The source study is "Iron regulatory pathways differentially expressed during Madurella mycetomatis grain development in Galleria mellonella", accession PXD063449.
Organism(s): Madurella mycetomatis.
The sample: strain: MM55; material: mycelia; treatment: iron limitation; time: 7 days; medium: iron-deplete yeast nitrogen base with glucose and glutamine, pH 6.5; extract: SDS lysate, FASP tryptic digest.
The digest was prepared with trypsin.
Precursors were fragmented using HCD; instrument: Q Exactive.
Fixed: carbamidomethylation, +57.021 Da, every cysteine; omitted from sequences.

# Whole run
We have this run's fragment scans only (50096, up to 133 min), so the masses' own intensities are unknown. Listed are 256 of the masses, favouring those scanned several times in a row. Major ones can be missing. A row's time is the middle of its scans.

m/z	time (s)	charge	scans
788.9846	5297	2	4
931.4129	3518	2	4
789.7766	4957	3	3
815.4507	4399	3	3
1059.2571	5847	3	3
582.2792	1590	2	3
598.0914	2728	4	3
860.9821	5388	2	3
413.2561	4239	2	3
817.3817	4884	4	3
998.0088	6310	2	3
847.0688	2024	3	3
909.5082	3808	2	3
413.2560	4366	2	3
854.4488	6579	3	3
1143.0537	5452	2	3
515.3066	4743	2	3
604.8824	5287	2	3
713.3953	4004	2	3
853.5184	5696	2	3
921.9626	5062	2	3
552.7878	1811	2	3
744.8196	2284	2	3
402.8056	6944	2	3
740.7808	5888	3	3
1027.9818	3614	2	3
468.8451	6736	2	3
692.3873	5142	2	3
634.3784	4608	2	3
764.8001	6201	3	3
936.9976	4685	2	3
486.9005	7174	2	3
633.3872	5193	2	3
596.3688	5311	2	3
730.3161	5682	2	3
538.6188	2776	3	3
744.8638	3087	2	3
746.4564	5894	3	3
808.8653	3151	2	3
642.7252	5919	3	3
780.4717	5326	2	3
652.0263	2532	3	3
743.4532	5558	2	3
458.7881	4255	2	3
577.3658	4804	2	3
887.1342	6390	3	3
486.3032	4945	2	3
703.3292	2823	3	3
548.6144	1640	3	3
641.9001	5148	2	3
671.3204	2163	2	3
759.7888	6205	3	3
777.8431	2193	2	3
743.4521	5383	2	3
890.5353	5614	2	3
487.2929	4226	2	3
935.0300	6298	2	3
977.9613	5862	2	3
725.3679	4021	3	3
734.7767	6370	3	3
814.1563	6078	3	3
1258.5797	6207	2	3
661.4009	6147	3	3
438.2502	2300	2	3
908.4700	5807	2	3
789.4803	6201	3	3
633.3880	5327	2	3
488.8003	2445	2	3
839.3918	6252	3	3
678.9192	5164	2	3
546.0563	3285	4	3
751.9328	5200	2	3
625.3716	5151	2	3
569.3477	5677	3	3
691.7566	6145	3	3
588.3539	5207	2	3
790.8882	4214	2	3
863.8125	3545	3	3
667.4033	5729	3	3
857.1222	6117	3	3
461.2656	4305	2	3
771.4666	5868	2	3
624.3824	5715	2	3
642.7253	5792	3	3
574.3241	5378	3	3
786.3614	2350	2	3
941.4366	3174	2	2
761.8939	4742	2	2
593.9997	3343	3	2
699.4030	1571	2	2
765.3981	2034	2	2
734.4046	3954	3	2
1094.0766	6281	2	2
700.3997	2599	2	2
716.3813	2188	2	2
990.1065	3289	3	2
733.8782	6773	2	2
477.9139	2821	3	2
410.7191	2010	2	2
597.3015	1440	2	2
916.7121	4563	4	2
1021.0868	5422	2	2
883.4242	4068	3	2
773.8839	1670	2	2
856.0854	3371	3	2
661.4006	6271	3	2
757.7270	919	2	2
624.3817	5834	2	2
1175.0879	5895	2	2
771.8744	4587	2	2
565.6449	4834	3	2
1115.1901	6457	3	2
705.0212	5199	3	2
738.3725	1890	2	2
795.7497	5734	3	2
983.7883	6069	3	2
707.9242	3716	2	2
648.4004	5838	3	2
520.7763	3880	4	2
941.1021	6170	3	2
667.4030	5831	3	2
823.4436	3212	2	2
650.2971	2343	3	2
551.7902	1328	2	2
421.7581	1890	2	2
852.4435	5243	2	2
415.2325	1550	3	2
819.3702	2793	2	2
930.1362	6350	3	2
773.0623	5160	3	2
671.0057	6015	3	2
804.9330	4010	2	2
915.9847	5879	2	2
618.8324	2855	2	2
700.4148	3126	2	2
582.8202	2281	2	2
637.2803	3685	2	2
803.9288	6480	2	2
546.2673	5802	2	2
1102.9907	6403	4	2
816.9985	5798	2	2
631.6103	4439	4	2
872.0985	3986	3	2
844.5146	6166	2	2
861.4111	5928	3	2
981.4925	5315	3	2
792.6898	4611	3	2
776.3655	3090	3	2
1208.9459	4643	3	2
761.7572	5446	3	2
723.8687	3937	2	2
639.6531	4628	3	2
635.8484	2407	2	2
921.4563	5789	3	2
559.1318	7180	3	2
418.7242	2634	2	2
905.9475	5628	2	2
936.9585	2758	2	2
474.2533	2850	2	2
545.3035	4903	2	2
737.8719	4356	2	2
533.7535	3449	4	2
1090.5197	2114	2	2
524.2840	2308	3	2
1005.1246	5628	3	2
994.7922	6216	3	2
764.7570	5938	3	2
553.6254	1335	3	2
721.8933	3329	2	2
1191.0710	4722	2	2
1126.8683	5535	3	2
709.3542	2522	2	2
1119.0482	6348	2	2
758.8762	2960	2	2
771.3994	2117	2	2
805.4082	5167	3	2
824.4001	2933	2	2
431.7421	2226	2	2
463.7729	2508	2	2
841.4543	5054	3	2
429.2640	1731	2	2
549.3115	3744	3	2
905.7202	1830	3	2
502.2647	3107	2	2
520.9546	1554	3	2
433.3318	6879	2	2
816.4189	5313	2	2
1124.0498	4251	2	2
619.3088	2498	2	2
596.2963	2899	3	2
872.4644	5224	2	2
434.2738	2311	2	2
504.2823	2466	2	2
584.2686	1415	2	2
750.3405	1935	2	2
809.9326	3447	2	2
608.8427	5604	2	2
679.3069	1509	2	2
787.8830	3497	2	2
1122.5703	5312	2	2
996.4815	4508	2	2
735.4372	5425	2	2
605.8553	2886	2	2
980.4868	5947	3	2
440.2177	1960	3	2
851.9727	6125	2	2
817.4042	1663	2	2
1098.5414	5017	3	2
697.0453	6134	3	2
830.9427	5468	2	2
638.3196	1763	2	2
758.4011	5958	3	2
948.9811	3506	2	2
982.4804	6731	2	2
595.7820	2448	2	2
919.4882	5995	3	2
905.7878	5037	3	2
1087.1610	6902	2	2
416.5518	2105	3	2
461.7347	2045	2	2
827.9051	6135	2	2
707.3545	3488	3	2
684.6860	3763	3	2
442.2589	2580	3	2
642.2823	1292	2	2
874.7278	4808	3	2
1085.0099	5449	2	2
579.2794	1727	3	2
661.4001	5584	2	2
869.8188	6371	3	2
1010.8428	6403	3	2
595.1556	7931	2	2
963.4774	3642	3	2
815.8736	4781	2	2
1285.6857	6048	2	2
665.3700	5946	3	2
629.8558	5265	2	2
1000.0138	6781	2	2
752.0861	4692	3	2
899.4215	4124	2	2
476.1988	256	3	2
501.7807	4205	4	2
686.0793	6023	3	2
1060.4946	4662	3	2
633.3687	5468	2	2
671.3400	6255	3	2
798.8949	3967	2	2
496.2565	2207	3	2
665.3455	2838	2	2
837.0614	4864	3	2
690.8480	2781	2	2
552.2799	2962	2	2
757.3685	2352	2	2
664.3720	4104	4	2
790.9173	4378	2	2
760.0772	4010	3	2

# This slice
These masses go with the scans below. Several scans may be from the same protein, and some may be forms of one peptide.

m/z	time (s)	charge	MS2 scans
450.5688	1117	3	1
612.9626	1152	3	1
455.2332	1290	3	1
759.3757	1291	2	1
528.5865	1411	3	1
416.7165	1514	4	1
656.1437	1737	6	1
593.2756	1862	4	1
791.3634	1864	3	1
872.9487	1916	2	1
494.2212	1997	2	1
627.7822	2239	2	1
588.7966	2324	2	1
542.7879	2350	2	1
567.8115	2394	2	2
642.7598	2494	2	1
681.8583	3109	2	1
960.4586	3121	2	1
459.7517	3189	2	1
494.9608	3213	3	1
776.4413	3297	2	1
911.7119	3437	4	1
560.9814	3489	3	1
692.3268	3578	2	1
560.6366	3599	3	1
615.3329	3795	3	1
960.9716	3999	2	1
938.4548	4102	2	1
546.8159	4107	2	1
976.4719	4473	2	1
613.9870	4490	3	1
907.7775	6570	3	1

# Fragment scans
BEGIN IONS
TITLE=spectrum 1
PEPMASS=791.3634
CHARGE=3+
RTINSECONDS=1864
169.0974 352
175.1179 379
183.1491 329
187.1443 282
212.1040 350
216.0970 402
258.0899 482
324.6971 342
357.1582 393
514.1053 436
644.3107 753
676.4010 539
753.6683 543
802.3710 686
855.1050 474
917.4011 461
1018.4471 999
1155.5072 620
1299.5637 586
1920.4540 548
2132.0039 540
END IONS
Peptide call: LPPNEMLEFSGHTDSAHSGSTR isolated at M+2
Certainty: likely
Alternative assignments: LPPN[+0.9840]EMLEFSGHTDSAHSGSTR isolated at M+1, long shot
The 1 Da shift has two readings: isotope or deamidation.
Annotated peaks (first sequence): y1 = 175.1179; a2 = 183.1491; internal PN = 212.1040; y6 = 644.3107; y8 = 802.3710; y9 = 917.4011; y10 = 1018.4471; y11 = 1155.5072; y13 = 1299.5637

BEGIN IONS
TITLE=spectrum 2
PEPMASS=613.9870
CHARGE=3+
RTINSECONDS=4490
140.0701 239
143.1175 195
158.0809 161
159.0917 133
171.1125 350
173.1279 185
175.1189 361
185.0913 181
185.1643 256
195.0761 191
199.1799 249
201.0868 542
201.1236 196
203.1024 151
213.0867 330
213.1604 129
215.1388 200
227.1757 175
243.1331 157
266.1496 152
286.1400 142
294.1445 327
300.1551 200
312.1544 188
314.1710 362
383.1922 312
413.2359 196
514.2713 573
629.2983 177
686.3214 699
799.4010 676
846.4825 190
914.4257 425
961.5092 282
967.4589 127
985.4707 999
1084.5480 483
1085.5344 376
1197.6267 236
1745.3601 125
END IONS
Peptide call: ETVAEILVADLGDTTHR
Certainty: near certain
Annotated peaks: internal VA-CO = 143.1175; internal VA = 171.1125; internal TV-CO = 173.1279; y1 = 175.1189; internal LV-CO = 185.1643; internal IL-CO = 199.1799; internal AE = 201.0868; internal TV = 201.1236; a2 = 203.1024; b2-H2O = 213.0867; internal LV = 213.1604; internal EI-CO = 215.1388; internal IL = 227.1757; internal EI = 243.1331; internal VAD = 286.1400; internal VAE = 300.1551; b3-H2O = 312.1544; internal AEI = 314.1710; b4-H2O = 383.1922; internal VAEI = 413.2359; y4 = 514.2713; y5 = 629.2983; y6 = 686.3214; y7 = 799.4010; y8 = 914.4257; y9-H2O = 967.4589; y9 = 985.4707; y10 = 1084.5480; y11 = 1197.6267

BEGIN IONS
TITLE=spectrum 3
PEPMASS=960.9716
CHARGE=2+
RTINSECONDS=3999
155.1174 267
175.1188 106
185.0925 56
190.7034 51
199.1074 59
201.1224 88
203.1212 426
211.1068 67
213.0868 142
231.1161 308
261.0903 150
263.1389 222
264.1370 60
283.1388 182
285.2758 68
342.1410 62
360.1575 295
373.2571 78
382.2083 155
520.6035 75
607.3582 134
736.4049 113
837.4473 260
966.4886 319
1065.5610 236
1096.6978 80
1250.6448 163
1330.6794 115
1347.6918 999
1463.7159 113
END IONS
Peptide call: VMEVDPGQVETEFSVVR
Certainty: near certain
Annotated peaks: y1 = 175.1188; internal DP-CO = 185.0925; a2 = 203.1212; internal DP = 213.0868; b2 = 231.1161; internal ME = 261.0903; internal PGQ = 283.1388; b3 = 360.1575; y3 = 373.2571; internal PGQV = 382.2083; y5 = 607.3582; y6 = 736.4049; y7 = 837.4473; y8 = 966.4886; y9 = 1065.5610; y11 = 1250.6448; y12-NH3 = 1330.6794; y12 = 1347.6918

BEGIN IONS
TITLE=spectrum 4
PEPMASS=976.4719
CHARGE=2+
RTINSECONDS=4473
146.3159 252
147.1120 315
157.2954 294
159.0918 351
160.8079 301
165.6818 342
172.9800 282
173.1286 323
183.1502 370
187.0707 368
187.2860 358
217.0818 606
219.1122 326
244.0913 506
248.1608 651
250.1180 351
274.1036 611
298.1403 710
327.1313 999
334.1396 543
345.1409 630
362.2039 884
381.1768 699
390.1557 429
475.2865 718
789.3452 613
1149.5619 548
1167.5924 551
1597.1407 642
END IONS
Peptide call: AGDTVDNLNMDAFLLNTK
Certainty: very likely
Annotated peaks: y1 = 147.1120; b3 = 244.0913; y2 = 248.1608; internal GDT = 274.1036; b4-H2O = 327.1313; internal DAF = 334.1396; b4 = 345.1409; y3 = 362.2039; y4 = 475.2865; y10-NH3 = 1149.5619

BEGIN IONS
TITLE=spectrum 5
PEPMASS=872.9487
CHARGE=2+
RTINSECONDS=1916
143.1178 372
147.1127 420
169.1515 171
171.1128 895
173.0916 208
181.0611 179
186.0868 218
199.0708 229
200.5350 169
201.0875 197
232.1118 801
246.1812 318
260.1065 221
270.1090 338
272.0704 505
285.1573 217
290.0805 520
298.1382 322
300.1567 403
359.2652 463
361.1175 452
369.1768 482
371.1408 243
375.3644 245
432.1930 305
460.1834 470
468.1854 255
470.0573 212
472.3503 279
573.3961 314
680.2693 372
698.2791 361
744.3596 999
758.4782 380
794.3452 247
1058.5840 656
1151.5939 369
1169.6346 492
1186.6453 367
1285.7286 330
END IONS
Peptide call: VAECVQGNEGQTILVK
Certainty: near certain
Annotated peaks: a2 = 143.1178; y1 = 147.1127; b2 = 171.1128; internal AE-CO = 173.0916; internal QG = 186.0868; internal AE = 201.0875; internal CV-CO = 232.1118; y2 = 246.1812; internal CV = 260.1065; internal EC-H2O = 272.0704; internal VQG = 285.1573; internal EC = 290.0805; b3 = 300.1567; y3 = 359.2652; internal AEC = 361.1175; a4 = 432.1930; b4 = 460.1834; y4 = 472.3503; y5 = 573.3961; y7 = 758.4782; y10 = 1058.5840; y11 = 1186.6453

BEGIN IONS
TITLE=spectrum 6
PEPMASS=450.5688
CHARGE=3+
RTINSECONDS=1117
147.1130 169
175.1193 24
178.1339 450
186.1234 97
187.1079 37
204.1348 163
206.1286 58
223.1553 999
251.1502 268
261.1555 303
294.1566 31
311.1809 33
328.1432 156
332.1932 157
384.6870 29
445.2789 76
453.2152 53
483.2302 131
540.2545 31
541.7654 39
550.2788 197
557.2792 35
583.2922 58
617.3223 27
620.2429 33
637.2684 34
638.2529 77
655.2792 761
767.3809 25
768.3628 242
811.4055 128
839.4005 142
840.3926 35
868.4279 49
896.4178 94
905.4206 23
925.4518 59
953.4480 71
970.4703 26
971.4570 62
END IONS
Peptide call: HIPGRGDGDIAGGK
Certainty: near certain
Annotated peaks: y1 = 147.1130; y2-H2O = 186.1234; y2-NH3 = 187.1079; y2 = 204.1348; a2 = 223.1553; b2 = 251.1502; y3 = 261.1555; internal PGR = 311.1809; y4 = 332.1932; y5 = 445.2789; b9++ = 453.2152; internal PGRGD = 483.2302; internal PGRGDG = 540.2545; y12-NH3++ = 541.7654; y12++ = 550.2788; y7 = 617.3223; b9 = 905.4206

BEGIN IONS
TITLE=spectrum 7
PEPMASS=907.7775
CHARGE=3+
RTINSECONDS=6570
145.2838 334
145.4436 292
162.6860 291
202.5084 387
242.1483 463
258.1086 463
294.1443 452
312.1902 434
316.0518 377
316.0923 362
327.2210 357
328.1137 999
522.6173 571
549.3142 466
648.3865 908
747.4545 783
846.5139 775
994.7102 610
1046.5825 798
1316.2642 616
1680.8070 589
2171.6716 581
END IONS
Peptide call: ADAVYAGCDPLTPDDIAEVVVFVAGR isolated at M+1
Certainty: toss-up
Annotated peaks: b3 = 258.1086; internal PLT = 312.1902; internal PDD = 328.1137; y5 = 549.3142; y6 = 648.3865; y7 = 747.4545; y8 = 846.5139; y10 = 1046.5825

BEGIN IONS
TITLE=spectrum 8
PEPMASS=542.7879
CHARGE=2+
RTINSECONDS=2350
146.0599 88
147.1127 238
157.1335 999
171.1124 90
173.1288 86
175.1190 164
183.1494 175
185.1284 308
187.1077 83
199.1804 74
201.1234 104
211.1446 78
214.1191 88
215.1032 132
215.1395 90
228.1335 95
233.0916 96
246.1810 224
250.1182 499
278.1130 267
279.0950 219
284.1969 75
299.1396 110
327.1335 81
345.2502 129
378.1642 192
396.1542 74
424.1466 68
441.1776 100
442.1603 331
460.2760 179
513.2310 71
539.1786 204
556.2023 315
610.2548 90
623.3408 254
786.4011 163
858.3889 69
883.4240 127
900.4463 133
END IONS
Peptide call: ALNYYDVVK
Certainty: near certain
Annotated peaks: y1 = 147.1127; a2 = 157.1335; b2 = 185.1284; y2 = 246.1810; y3 = 345.2502; internal YDV = 378.1642; internal NYY = 441.1776; internal YYD = 442.1603; y4 = 460.2760; internal NYYD = 556.2023; y5 = 623.3408; y6 = 786.4011; y7-NH3 = 883.4240; y7 = 900.4463

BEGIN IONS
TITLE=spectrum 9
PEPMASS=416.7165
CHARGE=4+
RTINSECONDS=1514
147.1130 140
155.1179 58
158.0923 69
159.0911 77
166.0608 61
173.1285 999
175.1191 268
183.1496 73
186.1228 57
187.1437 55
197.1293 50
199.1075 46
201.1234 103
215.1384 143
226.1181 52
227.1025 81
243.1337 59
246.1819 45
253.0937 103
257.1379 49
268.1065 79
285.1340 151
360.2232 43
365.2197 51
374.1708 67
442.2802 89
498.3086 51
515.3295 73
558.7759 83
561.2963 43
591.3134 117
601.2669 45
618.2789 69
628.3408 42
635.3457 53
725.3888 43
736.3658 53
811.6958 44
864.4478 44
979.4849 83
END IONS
Peptide call: TVTVFHDKDNFNVK
Certainty: near certain
Annotated peaks: y1 = 147.1130; a2 = 173.1285; b2 = 201.1234; y2 = 246.1819; internal HD = 253.0937; internal FH-CO = 257.1379; internal FH = 285.1340; y3 = 360.2232; y9++ = 558.7759; y6 = 736.3658; y8 = 979.4849

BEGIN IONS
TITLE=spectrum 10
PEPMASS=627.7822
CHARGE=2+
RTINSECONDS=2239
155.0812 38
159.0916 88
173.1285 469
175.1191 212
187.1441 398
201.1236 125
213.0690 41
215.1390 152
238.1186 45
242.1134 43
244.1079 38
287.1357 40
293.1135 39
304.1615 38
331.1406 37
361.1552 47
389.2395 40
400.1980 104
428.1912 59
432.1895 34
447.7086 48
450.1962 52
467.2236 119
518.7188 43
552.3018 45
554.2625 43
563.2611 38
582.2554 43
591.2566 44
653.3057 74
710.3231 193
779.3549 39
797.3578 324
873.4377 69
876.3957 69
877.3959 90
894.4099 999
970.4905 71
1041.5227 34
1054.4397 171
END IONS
Peptide call: SLCPSGWYER
Certainty: near certain
Annotated peaks: Imm-W = 159.0916; a2 = 173.1285; y1 = 175.1191; b2 = 201.1236; internal PSG = 242.1134; internal GW = 244.1079; y2-NH3 = 287.1357; internal YE = 293.1135; y2 = 304.1615; internal SGW = 331.1406; b3 = 361.1552; internal PSGW = 428.1912; y7++ = 447.7086; y3-NH3 = 450.1962; y3 = 467.2236; y8-H2O++ = 518.7188; internal PSGWY = 591.2566; y4 = 653.3057; y5 = 710.3231; y6 = 797.3578; y7-H2O = 876.3957; y7 = 894.4099; y8 = 1054.4397

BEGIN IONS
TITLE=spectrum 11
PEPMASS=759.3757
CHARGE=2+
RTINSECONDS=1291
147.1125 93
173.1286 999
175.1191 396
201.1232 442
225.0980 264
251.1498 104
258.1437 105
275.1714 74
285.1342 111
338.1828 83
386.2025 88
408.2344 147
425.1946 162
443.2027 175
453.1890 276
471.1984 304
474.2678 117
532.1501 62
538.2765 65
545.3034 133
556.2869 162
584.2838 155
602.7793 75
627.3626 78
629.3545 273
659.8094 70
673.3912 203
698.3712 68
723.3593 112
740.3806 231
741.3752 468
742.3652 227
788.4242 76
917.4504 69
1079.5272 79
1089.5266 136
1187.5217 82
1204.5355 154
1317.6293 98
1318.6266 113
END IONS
Peptide call: SILDGDEDKAAQQK
Certainty: near certain
Annotated peaks: y1 = 147.1125; a2 = 173.1286; b2 = 201.1232; y2-NH3 = 258.1437; y2 = 275.1714; y3-NH3 = 386.2025; y4 = 474.2678; y5 = 545.3034; y11++ = 602.7793; y6 = 673.3912; y7 = 788.4242; y10 = 1089.5266; y11-NH3 = 1187.5217; y11 = 1204.5355; y12 = 1317.6293; y12 M+1 = 1318.6266

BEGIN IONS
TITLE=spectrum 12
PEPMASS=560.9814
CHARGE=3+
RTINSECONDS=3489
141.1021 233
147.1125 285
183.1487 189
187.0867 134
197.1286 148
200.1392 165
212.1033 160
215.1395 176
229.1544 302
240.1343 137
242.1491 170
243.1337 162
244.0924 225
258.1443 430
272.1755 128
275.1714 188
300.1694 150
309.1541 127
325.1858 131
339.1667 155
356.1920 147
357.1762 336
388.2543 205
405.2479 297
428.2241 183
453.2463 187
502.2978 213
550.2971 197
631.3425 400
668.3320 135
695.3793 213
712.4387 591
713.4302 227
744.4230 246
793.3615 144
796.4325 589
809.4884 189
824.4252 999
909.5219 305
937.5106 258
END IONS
Peptide call: GVDRPLGELIENLQK
Certainty: near certain
Annotated peaks: y1 = 147.1125; y2-NH3 = 258.1443; y2 = 275.1714; internal IEN-H2O = 339.1667; internal NLQ = 356.1920; internal IEN = 357.1762; y3 = 388.2543; b4 = 428.2241; y4 = 502.2978; y5 = 631.3425; b7 = 695.3793; y6 = 744.4230; a8 = 796.4325; b8 = 824.4252; b9 = 937.5106

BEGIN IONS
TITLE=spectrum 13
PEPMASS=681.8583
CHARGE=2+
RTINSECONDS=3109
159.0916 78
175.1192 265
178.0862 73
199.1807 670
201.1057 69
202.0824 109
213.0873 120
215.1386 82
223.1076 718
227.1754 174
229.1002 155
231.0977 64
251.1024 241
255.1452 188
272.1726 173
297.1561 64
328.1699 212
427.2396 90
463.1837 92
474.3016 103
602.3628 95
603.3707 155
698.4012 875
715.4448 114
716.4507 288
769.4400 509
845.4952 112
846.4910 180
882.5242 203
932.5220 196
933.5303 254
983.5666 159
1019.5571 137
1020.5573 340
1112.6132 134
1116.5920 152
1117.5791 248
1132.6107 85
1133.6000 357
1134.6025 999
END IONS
Peptide call: SYETLAPMVVPR
Certainty: near certain
Annotated peaks: y1 = 175.1192; a2 = 223.1076; b2 = 251.1024; y2-NH3 = 255.1452; y2 = 272.1726; internal PMV = 328.1699; internal PMVV = 427.2396; b4-H2O = 463.1837; y6 = 698.4012; y7 = 769.4400; y8 = 882.5242; y9 = 983.5666; y10 = 1112.6132

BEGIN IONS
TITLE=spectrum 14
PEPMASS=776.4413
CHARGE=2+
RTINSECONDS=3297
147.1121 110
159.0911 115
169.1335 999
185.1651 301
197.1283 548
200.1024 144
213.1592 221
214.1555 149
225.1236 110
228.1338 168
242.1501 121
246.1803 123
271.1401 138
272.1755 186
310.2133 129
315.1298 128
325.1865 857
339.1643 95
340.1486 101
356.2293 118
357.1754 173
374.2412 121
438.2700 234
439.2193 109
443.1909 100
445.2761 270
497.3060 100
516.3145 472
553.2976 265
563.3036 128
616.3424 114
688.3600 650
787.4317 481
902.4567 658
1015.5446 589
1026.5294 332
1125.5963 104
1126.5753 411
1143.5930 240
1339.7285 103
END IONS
Peptide call: VLPVQLDVGDAAQVK
Certainty: near certain
Annotated peaks: y1 = 147.1121; internal PV-CO = 169.1335; a2 = 185.1651; internal PV = 197.1283; internal AQ = 200.1024; b2 = 213.1592; internal QL-CO = 214.1555; internal VQ = 228.1338; internal QL = 242.1501; y2 = 246.1803; internal AAQ = 271.1401; b3 = 310.2133; internal GDAA = 315.1298; internal PVQ = 325.1865; y3-H2O = 356.2293; internal QLD = 357.1754; y3 = 374.2412; internal LPVQ = 438.2700; y4 = 445.2761; y5 = 516.3145; internal PVQLD = 553.2976; y11-H2O++ = 563.3036; y7 = 688.3600; y8 = 787.4317; y9 = 902.4567; y10 = 1015.5446; y11-H2O = 1125.5963; y11-NH3 = 1126.5753; y11 = 1143.5930; y13 = 1339.7285

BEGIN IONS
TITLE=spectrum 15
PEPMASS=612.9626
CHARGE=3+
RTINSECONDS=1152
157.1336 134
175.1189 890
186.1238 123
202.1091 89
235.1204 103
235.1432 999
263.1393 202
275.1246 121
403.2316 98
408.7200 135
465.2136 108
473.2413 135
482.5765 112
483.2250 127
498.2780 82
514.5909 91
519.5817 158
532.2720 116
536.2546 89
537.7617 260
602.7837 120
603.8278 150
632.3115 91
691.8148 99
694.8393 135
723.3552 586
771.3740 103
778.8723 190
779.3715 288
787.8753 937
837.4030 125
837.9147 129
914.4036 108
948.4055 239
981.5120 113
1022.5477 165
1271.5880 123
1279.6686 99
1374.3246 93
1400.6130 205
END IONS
Peptide call: YVEGGKEEEQRELDR
Certainty: near certain
Annotated peaks: y1 = 175.1189; internal GK = 186.1238; a2 = 235.1432; b2 = 263.1393; y3 = 403.2316; y6++ = 408.7200; y7++ = 473.2413; y4 = 532.2720; y8++ = 537.7617; y11++ = 694.8393; y12++ = 723.3552; y13-H2O++ = 778.8723; y13-H2O++ M+1 = 779.3715; y13++ = 787.8753; y14++ = 837.4030

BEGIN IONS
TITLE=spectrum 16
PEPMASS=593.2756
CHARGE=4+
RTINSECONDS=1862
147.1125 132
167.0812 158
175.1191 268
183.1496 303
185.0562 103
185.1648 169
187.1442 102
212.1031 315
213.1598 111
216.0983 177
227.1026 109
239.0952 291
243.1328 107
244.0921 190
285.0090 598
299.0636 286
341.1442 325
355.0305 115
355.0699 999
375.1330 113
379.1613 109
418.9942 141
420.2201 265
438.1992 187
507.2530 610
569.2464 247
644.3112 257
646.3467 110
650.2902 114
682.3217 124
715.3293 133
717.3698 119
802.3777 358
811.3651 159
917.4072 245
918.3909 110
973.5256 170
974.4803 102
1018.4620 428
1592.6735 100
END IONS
Peptide call: LPPNEMLEFSGHTDSAHSGSTR
Certainty: very likely
Annotated peaks: y1 = 175.1191; a2 = 183.1496; internal PNE = 341.1442; internal NEM = 375.1330; y4 = 420.2201; internal PPNE = 438.1992; y5 = 507.2530; y6 = 644.3112; y13++ = 650.2902; b6 = 682.3217; y8 = 802.3777; y9 = 917.4072; y10 = 1018.4620

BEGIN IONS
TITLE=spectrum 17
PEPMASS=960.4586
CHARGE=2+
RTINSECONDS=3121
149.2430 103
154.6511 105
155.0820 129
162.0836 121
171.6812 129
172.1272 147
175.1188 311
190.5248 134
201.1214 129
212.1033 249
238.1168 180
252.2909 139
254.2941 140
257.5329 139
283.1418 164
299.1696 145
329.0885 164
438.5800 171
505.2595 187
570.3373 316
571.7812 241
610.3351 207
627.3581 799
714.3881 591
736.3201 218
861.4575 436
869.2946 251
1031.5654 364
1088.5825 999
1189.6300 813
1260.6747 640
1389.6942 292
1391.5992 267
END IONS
Peptide call: ATGADDEATGGLFSGPGGALR
Certainty: near certain
Annotated peaks: b2-H2O = 155.0820; y1 = 175.1188; b3-H2O = 212.1033; b4-H2O = 283.1418; internal GGAL = 299.1696; y6 = 570.3373; y7-NH3 = 610.3351; y7 = 627.3581; y8 = 714.3881; y9 = 861.4575; y11 = 1031.5654; y12 = 1088.5825; y13 = 1189.6300; y14 = 1260.6747

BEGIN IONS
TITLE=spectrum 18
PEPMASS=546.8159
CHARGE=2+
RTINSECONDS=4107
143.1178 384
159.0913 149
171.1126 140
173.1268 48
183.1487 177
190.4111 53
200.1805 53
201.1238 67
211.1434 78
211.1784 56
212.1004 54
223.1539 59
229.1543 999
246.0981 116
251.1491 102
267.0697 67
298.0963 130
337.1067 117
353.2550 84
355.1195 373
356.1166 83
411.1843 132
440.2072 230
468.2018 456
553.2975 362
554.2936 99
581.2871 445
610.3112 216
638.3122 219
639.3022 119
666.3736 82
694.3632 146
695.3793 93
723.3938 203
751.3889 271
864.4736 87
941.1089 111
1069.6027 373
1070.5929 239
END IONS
Peptide call: GLLGCHILPL
Certainty: very likely
Annotated peaks: a2 = 143.1178; b2 = 171.1126; y2-H2O = 211.1434; y2 = 229.1543; internal GCH = 355.1195; internal LGCH = 468.2018; a6 = 610.3112; b6 = 638.3122; a7 = 723.3938; b7 = 751.3889; b8 = 864.4736

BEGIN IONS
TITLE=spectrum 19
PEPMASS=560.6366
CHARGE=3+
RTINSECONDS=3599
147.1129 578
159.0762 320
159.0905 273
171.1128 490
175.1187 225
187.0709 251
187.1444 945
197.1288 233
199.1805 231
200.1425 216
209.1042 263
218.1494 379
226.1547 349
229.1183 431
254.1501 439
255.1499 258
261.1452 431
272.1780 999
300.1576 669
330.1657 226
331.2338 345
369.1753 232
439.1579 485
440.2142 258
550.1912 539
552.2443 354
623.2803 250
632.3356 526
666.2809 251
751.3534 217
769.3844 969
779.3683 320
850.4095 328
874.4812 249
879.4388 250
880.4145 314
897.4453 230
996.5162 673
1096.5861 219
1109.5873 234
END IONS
Peptide call: IGTLDALVQHADDLAK
Certainty: near certain
Annotated peaks: y1 = 147.1129; b2 = 171.1128; y2 = 218.1494; b3-H2O = 254.1501; internal LDA = 300.1576; internal TLD = 330.1657; y3 = 331.2338; internal HADD = 439.1579; y8-H2O++ = 440.2142; y6 = 632.3356; y7 = 769.3844; y8-H2O = 879.4388; y8-NH3 = 880.4145; y8 = 897.4453; y9 = 996.5162; y10 = 1109.5873

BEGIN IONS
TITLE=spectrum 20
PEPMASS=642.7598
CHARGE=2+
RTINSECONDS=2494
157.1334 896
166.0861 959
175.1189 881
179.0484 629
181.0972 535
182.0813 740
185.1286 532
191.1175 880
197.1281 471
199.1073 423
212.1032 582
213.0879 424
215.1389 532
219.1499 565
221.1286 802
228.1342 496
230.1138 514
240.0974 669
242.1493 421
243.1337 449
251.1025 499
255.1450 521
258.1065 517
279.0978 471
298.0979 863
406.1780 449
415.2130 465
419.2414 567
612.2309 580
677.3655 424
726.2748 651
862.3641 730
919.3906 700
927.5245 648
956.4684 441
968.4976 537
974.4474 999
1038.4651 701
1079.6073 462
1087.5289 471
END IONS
Peptide call: HCWQNYVDY
Certainty: likely
Annotated peaks: y1 = 182.0813; y2-H2O = 279.0978; b2 = 298.0979; b4 = 612.2309; b5 = 726.2748

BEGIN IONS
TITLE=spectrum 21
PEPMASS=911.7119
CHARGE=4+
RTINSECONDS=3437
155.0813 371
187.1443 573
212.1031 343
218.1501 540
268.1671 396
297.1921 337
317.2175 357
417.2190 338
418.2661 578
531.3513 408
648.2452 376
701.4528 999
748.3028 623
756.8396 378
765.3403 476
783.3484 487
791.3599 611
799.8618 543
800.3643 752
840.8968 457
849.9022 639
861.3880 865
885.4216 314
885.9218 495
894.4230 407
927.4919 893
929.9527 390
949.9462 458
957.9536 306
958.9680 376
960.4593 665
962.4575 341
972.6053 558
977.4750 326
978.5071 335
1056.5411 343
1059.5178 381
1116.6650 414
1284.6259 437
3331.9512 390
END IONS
Peptide call: QGDHNNVLVVGGHSDSVAAGPGINDDGSGTIGILTVAK isolated at M+2
Certainty: very likely
Annotated peaks: internal GP = 155.0813; internal GPG = 212.1031; y2 = 218.1501; internal PGI = 268.1671; y3 = 317.2175; y4 = 418.2661; y5 = 531.3513; b6-H2O = 648.2452; y7 = 701.4528; b7-NH3 = 748.3028; b15-NH3++ = 756.8396; b16-H2O++ = 799.8618; b16-NH3++ = 800.3643; b17-NH3++ = 849.9022; b8-NH3 = 861.3880; b18-NH3++ = 885.4216; b18-NH3++ M+1 = 885.9218; b20++ = 957.9536; b9-NH3 = 960.4593; y10 = 972.6053; b9 = 977.4750; b10-NH3 = 1059.5178; y12 = 1116.6650

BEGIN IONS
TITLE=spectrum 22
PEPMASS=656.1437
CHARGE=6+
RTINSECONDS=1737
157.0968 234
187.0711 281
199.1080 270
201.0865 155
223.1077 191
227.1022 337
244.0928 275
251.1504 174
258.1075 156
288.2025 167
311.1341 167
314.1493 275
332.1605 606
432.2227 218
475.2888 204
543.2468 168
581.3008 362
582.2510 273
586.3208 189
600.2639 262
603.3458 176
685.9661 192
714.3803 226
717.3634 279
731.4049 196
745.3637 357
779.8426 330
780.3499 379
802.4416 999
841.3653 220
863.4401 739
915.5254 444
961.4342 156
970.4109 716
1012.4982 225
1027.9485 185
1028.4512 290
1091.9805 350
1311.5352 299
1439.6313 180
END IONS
Peptide call: unidentified

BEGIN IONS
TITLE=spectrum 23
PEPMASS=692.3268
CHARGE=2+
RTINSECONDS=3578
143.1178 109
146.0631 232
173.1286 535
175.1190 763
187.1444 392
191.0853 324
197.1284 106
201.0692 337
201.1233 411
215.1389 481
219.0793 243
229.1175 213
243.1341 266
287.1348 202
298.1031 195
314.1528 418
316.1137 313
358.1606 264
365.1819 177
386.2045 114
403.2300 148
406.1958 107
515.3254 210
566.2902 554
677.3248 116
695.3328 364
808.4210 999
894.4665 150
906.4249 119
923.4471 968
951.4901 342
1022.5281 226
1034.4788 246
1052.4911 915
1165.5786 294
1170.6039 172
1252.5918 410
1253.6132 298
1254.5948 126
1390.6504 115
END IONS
Peptide call: MSLEDLEYVER
Certainty: near certain
Annotated peaks: internal SL-CO = 173.1286; y1 = 175.1190; a2 = 191.0853; b2-H2O = 201.0692; internal SL = 201.1233; internal LE-CO = 215.1389; b2 = 219.0793; internal DL = 229.1175; internal LE = 243.1341; y2-NH3 = 287.1348; b3-H2O = 314.1528; internal LED = 358.1606; y3-NH3 = 386.2045; y3 = 403.2300; internal LEY = 406.1958; y4 = 566.2902; y5-H2O = 677.3248; y5 = 695.3328; y6 = 808.4210; y7-NH3 = 906.4249; y7 = 923.4471; y8-H2O = 1034.4788; y8 = 1052.4911; y9 = 1165.5786; y10 = 1252.5918

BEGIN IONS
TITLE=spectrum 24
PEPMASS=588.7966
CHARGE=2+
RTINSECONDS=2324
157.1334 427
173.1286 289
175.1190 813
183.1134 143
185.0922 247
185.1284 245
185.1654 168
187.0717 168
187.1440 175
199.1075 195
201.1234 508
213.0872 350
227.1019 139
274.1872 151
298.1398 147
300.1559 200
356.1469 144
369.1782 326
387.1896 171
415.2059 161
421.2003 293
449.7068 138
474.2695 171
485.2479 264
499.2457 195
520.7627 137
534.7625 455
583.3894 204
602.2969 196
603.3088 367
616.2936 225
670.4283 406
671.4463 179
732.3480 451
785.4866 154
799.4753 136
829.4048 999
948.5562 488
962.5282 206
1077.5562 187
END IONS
Peptide call: ALYPEELADR
Certainty: near certain
Annotated peaks: a2 = 157.1334; y1 = 175.1190; b2 = 185.1284; internal LAD = 300.1559; internal PEE = 356.1469; y7++ = 415.2059; y4 = 474.2695; y5 = 603.3088; y6 = 732.3480; y7 = 829.4048

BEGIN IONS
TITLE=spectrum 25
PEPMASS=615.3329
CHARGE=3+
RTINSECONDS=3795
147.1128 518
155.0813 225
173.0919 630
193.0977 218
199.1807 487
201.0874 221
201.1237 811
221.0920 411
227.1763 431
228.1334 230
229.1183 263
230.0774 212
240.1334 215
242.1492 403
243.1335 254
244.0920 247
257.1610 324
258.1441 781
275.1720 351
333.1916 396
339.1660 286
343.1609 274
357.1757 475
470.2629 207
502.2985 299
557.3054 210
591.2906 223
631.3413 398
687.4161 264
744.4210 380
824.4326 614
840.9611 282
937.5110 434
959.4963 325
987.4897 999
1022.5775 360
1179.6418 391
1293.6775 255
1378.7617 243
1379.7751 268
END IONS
Compared with scan 12, the neutral mass is about 163.05 Da heavier. Recurring here: that scan's y1, y2, y4, y5 and y6. Shifted by that mass: that scan's b4 to 591.2906 (b5 here), b8 to 987.4897 (b9 here).
Peptide call: YGVDRPLGELIENLQK
Certainty: near certain
Annotated peaks: y1 = 147.1128; a2 = 193.0977; b2 = 221.0920; y2-H2O = 257.1610; y2-NH3 = 258.1441; y2 = 275.1720; internal IEN-H2O = 339.1660; internal IEN = 357.1757; internal LIEN = 470.2629; y4 = 502.2985; b5 = 591.2906; y5 = 631.3413; y6 = 744.4210; y15++ = 840.9611; a9 = 959.4963; b9 = 987.4897

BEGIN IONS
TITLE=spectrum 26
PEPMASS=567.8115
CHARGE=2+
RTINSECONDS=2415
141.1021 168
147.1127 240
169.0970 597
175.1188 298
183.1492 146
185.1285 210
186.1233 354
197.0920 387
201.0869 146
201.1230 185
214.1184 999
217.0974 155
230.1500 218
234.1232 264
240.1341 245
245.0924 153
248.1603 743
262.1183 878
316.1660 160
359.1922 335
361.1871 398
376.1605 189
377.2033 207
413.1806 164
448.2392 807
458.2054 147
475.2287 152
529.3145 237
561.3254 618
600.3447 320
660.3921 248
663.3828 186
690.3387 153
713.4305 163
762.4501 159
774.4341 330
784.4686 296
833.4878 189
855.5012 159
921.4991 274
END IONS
Peptide call: VNFNVIAETK
Certainty: near certain
Annotated peaks: y1 = 147.1127; internal IA = 185.1285; a2 = 186.1233; b2-NH3 = 197.0920; internal AE = 201.0869; b2 = 214.1184; y2-H2O = 230.1500; internal NF-CO = 234.1232; y2 = 248.1603; internal NF = 262.1183; y3-H2O = 359.1922; b3 = 361.1871; internal NFN = 376.1605; y3 = 377.2033; y4 = 448.2392; b4-NH3 = 458.2054; b4 = 475.2287; y5 = 561.3254; y6 = 660.3921; y7 = 774.4341; y8 = 921.4991

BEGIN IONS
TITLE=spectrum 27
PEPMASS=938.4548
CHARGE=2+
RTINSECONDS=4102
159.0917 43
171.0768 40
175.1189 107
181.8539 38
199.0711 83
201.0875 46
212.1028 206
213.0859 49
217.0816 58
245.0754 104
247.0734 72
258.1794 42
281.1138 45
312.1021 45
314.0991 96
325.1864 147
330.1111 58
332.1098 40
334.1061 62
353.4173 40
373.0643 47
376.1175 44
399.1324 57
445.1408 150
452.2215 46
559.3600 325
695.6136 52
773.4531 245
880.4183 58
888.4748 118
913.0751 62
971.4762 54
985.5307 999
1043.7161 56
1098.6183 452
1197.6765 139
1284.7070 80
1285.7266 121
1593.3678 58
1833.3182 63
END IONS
Peptide call: ESMDESVLPDVDATVLR
Certainty: near certain
Annotated peaks: y1 = 175.1189; b2-H2O = 199.0711; internal PD = 213.0859; b2 = 217.0816; internal DE = 245.0754; internal MD = 247.0734; internal DES-H2O = 314.0991; b3-H2O = 330.1111; internal DES = 332.1098; internal SMD = 334.1061; internal MDE = 376.1175; b4-H2O = 445.1408; y5 = 559.3600; y7 = 773.4531; y8 = 888.4748; y9 = 985.5307; y10 = 1098.6183; y11 = 1197.6765; y12 = 1284.7070

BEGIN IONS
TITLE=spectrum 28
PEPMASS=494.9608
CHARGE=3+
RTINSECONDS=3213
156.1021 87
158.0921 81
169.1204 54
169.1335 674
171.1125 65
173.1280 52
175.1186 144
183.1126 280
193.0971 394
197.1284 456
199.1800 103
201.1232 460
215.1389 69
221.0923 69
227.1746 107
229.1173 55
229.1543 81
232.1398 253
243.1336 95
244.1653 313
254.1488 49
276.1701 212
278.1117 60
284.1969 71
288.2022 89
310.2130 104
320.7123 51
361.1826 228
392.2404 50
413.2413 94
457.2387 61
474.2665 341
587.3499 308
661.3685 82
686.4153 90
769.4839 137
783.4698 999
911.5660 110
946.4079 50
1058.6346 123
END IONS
Peptide call: EVPVFKPVLLEGR
Certainty: near certain
Annotated peaks: y1-NH3 = 158.0921; internal VP-CO = 169.1335; y1 = 175.1186; internal VP = 197.1284; internal LL-CO = 199.1800; a2 = 201.1232; internal LE-CO = 215.1389; internal LL = 227.1746; b2 = 229.1173; y2 = 232.1398; internal LE = 243.1336; internal FK = 276.1701; internal PVL = 310.2130; y3 = 361.1826; y7++ = 392.2404; internal LLEG = 413.2413; y4-NH3 = 457.2387; y4 = 474.2665; y5 = 587.3499; y6 = 686.4153; y7 = 783.4698; y8 = 911.5660; y9 = 1058.6346

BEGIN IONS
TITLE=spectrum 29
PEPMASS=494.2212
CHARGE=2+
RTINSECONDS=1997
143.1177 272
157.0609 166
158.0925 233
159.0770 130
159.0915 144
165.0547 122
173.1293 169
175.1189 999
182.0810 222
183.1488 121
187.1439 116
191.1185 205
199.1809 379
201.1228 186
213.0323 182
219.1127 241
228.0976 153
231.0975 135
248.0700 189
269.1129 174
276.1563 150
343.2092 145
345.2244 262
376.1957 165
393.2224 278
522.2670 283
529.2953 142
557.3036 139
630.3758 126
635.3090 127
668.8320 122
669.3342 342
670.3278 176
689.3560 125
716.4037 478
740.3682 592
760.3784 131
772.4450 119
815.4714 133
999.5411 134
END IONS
Peptide call: SCAFEFAR
Certainty: near certain
Annotated peaks: y1-NH3 = 158.0925; y1 = 175.1189; b2 = 248.0700; y3-NH3 = 376.1957; y3 = 393.2224; y4 = 522.2670; y5 = 669.3342; y6 = 740.3682

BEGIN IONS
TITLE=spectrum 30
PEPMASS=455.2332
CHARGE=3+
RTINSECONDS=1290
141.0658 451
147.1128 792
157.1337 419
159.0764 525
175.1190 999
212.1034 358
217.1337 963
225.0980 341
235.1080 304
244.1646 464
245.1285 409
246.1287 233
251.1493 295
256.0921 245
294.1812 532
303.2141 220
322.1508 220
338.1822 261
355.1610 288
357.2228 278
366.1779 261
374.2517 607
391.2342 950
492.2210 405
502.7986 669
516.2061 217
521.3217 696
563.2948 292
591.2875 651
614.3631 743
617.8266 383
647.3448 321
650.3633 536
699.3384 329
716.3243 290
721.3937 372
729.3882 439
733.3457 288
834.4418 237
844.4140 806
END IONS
Peptide call: [+42.0106]-SDDERVTKPFK
Certainty: very likely
Annotated peaks: y1 = 147.1128; y2 = 294.1812; y3 = 391.2342; y8++ = 502.7986; y10++ = 617.8266

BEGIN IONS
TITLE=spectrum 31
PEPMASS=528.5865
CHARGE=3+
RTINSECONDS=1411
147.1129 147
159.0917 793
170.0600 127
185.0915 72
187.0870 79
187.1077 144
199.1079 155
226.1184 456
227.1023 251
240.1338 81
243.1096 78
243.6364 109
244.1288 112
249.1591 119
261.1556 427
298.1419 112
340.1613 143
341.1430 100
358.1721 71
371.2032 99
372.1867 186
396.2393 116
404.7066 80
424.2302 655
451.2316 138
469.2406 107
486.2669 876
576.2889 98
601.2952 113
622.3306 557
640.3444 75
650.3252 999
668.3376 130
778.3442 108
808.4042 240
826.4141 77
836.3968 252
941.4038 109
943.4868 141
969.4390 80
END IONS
Peptide call: EGVRPEWEDPQNK
Certainty: very likely
Annotated peaks: y1 = 147.1129; Imm-W = 159.0917; internal PE-CO = 199.1079; internal PQ = 226.1184; internal PE = 227.1023; internal QN = 243.1096; y4++ = 243.6364; y2-NH3 = 244.1288; y2 = 261.1556; internal PQN = 340.1613; internal DPQ = 341.1430; y3-H2O = 371.2032; y3-NH3 = 372.1867; b4-H2O = 424.2302; y4-NH3 = 469.2406; y4 = 486.2669; y5 = 601.2952; a6 = 640.3444; b6-H2O = 650.3252; b6 = 668.3376

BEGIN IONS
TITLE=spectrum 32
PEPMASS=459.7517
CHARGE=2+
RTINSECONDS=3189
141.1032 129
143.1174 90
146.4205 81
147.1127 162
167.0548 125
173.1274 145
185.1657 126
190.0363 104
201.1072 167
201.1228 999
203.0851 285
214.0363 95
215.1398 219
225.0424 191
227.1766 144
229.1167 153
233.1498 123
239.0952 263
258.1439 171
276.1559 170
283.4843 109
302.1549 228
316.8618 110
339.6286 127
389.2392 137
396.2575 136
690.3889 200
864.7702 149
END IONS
Peptide call: DLMAVIEK
Certainty: toss-up
Annotated peaks: y1 = 147.1127; a2 = 201.1228; b2 = 229.1167; y2-H2O = 258.1439; y2 = 276.1559; internal MAV = 302.1549; y3 = 389.2392; y6 = 690.3889

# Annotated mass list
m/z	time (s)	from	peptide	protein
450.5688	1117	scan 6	HIPGRGDGDIAGGK	Eukaryotic translation initiation factor 4E-1 (A0A175W9P3)
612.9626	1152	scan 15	YVEGGKEEEQRELDR	V-type proton ATPase subunit C (A0A175VV73)
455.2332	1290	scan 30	[+42.0106]-SDDERVTKPFK	Cytochrome c oxidase subunit (A0A175W1Q3)
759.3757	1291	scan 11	SILDGDEDKAAQQK	V-type proton ATPase subunit C (A0A175VV73)
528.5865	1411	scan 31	EGVRPEWEDPQNK	Eukaryotic translation initiation factor 4E-1 (A0A175W9P3)
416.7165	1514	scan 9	TVTVFHDKDNFNVK	Eukaryotic translation initiation factor 4E-1 (A0A175W9P3)
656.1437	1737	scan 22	unknown	-
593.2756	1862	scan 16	LPPNEMLEFSGHTDSAHSGSTR	Eukaryotic translation initiation factor 4E-1 (A0A175W9P3)
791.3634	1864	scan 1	LPPNEMLEFSGHTDSAHSGSTR isolated at M+2 (uncertain)	Eukaryotic translation initiation factor 4E-1 (A0A175W9P3)
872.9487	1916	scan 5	VAECVQGNEGQTILVK	Probable 26S proteasome regulatory subunit p27 (A0A175VUV5)
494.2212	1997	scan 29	SCAFEFAR	NADP-dependent L-serine/L-allo-threonine dehydrogenase YdfG (A0A175WHS7)
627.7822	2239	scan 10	SLCPSGWYER	Cytochrome c oxidase subunit (A0A175W1Q3)
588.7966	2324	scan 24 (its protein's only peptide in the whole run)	ALYPEELADR	Protein NIF3 (A0A175WAH3) (rests on one peptide)
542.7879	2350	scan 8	ALNYYDVVK	Peptide hydrolase (A0A175WJZ7)
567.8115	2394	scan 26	VNFNVIAETK	Peptide hydrolase (A0A175WJZ7)
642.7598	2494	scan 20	HCWQNYVDY (uncertain)	Cytochrome c oxidase subunit (A0A175W1Q3), if the peptide is right
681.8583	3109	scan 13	SYETLAPMVVPR	V-type proton ATPase subunit C (A0A175VV73)
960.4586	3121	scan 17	ATGADDEATGGLFSGPGGALR	Actin cytoskeleton-regulatory complex protein SLA1 (A0A175VRD6)
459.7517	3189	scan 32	DLMAVIEK (uncertain)	Probable 26S proteasome regulatory subunit p27 (A0A175VUV5), if the peptide is right
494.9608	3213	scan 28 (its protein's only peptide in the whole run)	EVPVFKPVLLEGR	Autophagy protein (A0A175VZQ7) (rests on one peptide)
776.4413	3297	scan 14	VLPVQLDVGDAAQVK	NADP-dependent L-serine/L-allo-threonine dehydrogenase YdfG (A0A175WHS7)
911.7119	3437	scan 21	QGDHNNVLVVGGHSDSVAAGPGINDDGSGTIGILTVAK isolated at M+2	Peptide hydrolase (A0A175WJZ7)
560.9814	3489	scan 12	GVDRPLGELIENLQK	V-type proton ATPase subunit C (A0A175VV73)
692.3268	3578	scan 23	MSLEDLEYVER	Actin cytoskeleton-regulatory complex protein SLA1 (A0A175VRD6)
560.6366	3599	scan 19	IGTLDALVQHADDLAK	V-type proton ATPase subunit C (A0A175VV73)
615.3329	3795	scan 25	YGVDRPLGELIENLQK	V-type proton ATPase subunit C (A0A175VV73)
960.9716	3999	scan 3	VMEVDPGQVETEFSVVR	NADP-dependent L-serine/L-allo-threonine dehydrogenase YdfG (A0A175WHS7)
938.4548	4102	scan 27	ESMDESVLPDVDATVLR	Actin cytoskeleton-regulatory complex protein SLA1 (A0A175VRD6)
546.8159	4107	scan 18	GLLGCHILPL	Probable 26S proteasome regulatory subunit p27 (A0A175VUV5)
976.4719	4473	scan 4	AGDTVDNLNMDAFLLNTK	Peptide hydrolase (A0A175WJZ7)
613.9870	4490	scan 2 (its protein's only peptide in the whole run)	ETVAEILVADLGDTTHR	Protein CFT1 (A0A175W994) (rests on one peptide)
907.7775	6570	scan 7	ADAVYAGCDPLTPDDIAEVVVFVAGR isolated at M+1 (uncertain)	NADP-dependent L-serine/L-allo-threonine dehydrogenase YdfG (A0A175WHS7), if the peptide is right

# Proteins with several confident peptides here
- Scans 1, 6, 9, 16 and 31: 4 peptides of Eukaryotic translation initiation factor 4E-1 (MMYC01_204127, A0A175W9P3). These scans cover residues 31-44, 106-118, 183-196 and 220-241 of its 248 residues.
- Scans 3, 14 and 29: 3 peptides of NADP-dependent L-serine/L-allo-threonine dehydrogenase YdfG (MMYC01_200232, A0A175WHS7). These scans cover residues 29-36, 71-85 and 198-214 of its 277 residues. Scan 7 may belong here too.
- Scans 4, 8, 21 and 26: 4 peptides of Peptide hydrolase (MMYC01_200199, A0A175WJZ7). These scans cover residues 100-108, 250-297 and 447-464 of its 527 residues.
- Scans 5 and 18: 2 peptides of Probable 26S proteasome regulatory subunit p27 (MMYC01_207429, A0A175VUV5). These scans cover residues 178-193 and 220-229 of its 229 residues. Scan 32 may belong here too.
- Scans 10 and 30: 2 peptides of Cytochrome c oxidase subunit (MMYC01_205413, A0A175W1Q3). These scans cover residues 2-12 and 60-69 of its 84 residues. Scan 20 may belong here too.
- Scans 11, 12, 13, 15, 19 and 25: 6 peptides of V-type proton ATPase subunit C (MMYC01_208861, A0A175VV73). These scans cover residues 45-60, 78-91, 112-127, 200-211 and 253-267 of its 390 residues.
- Scans 17, 23 and 27: 3 peptides of Actin cytoskeleton-regulatory complex protein SLA1 (MMYC01_209796, A0A175VRD6). These scans cover residues 592-602, 671-687 and 713-733 of its 1167 residues.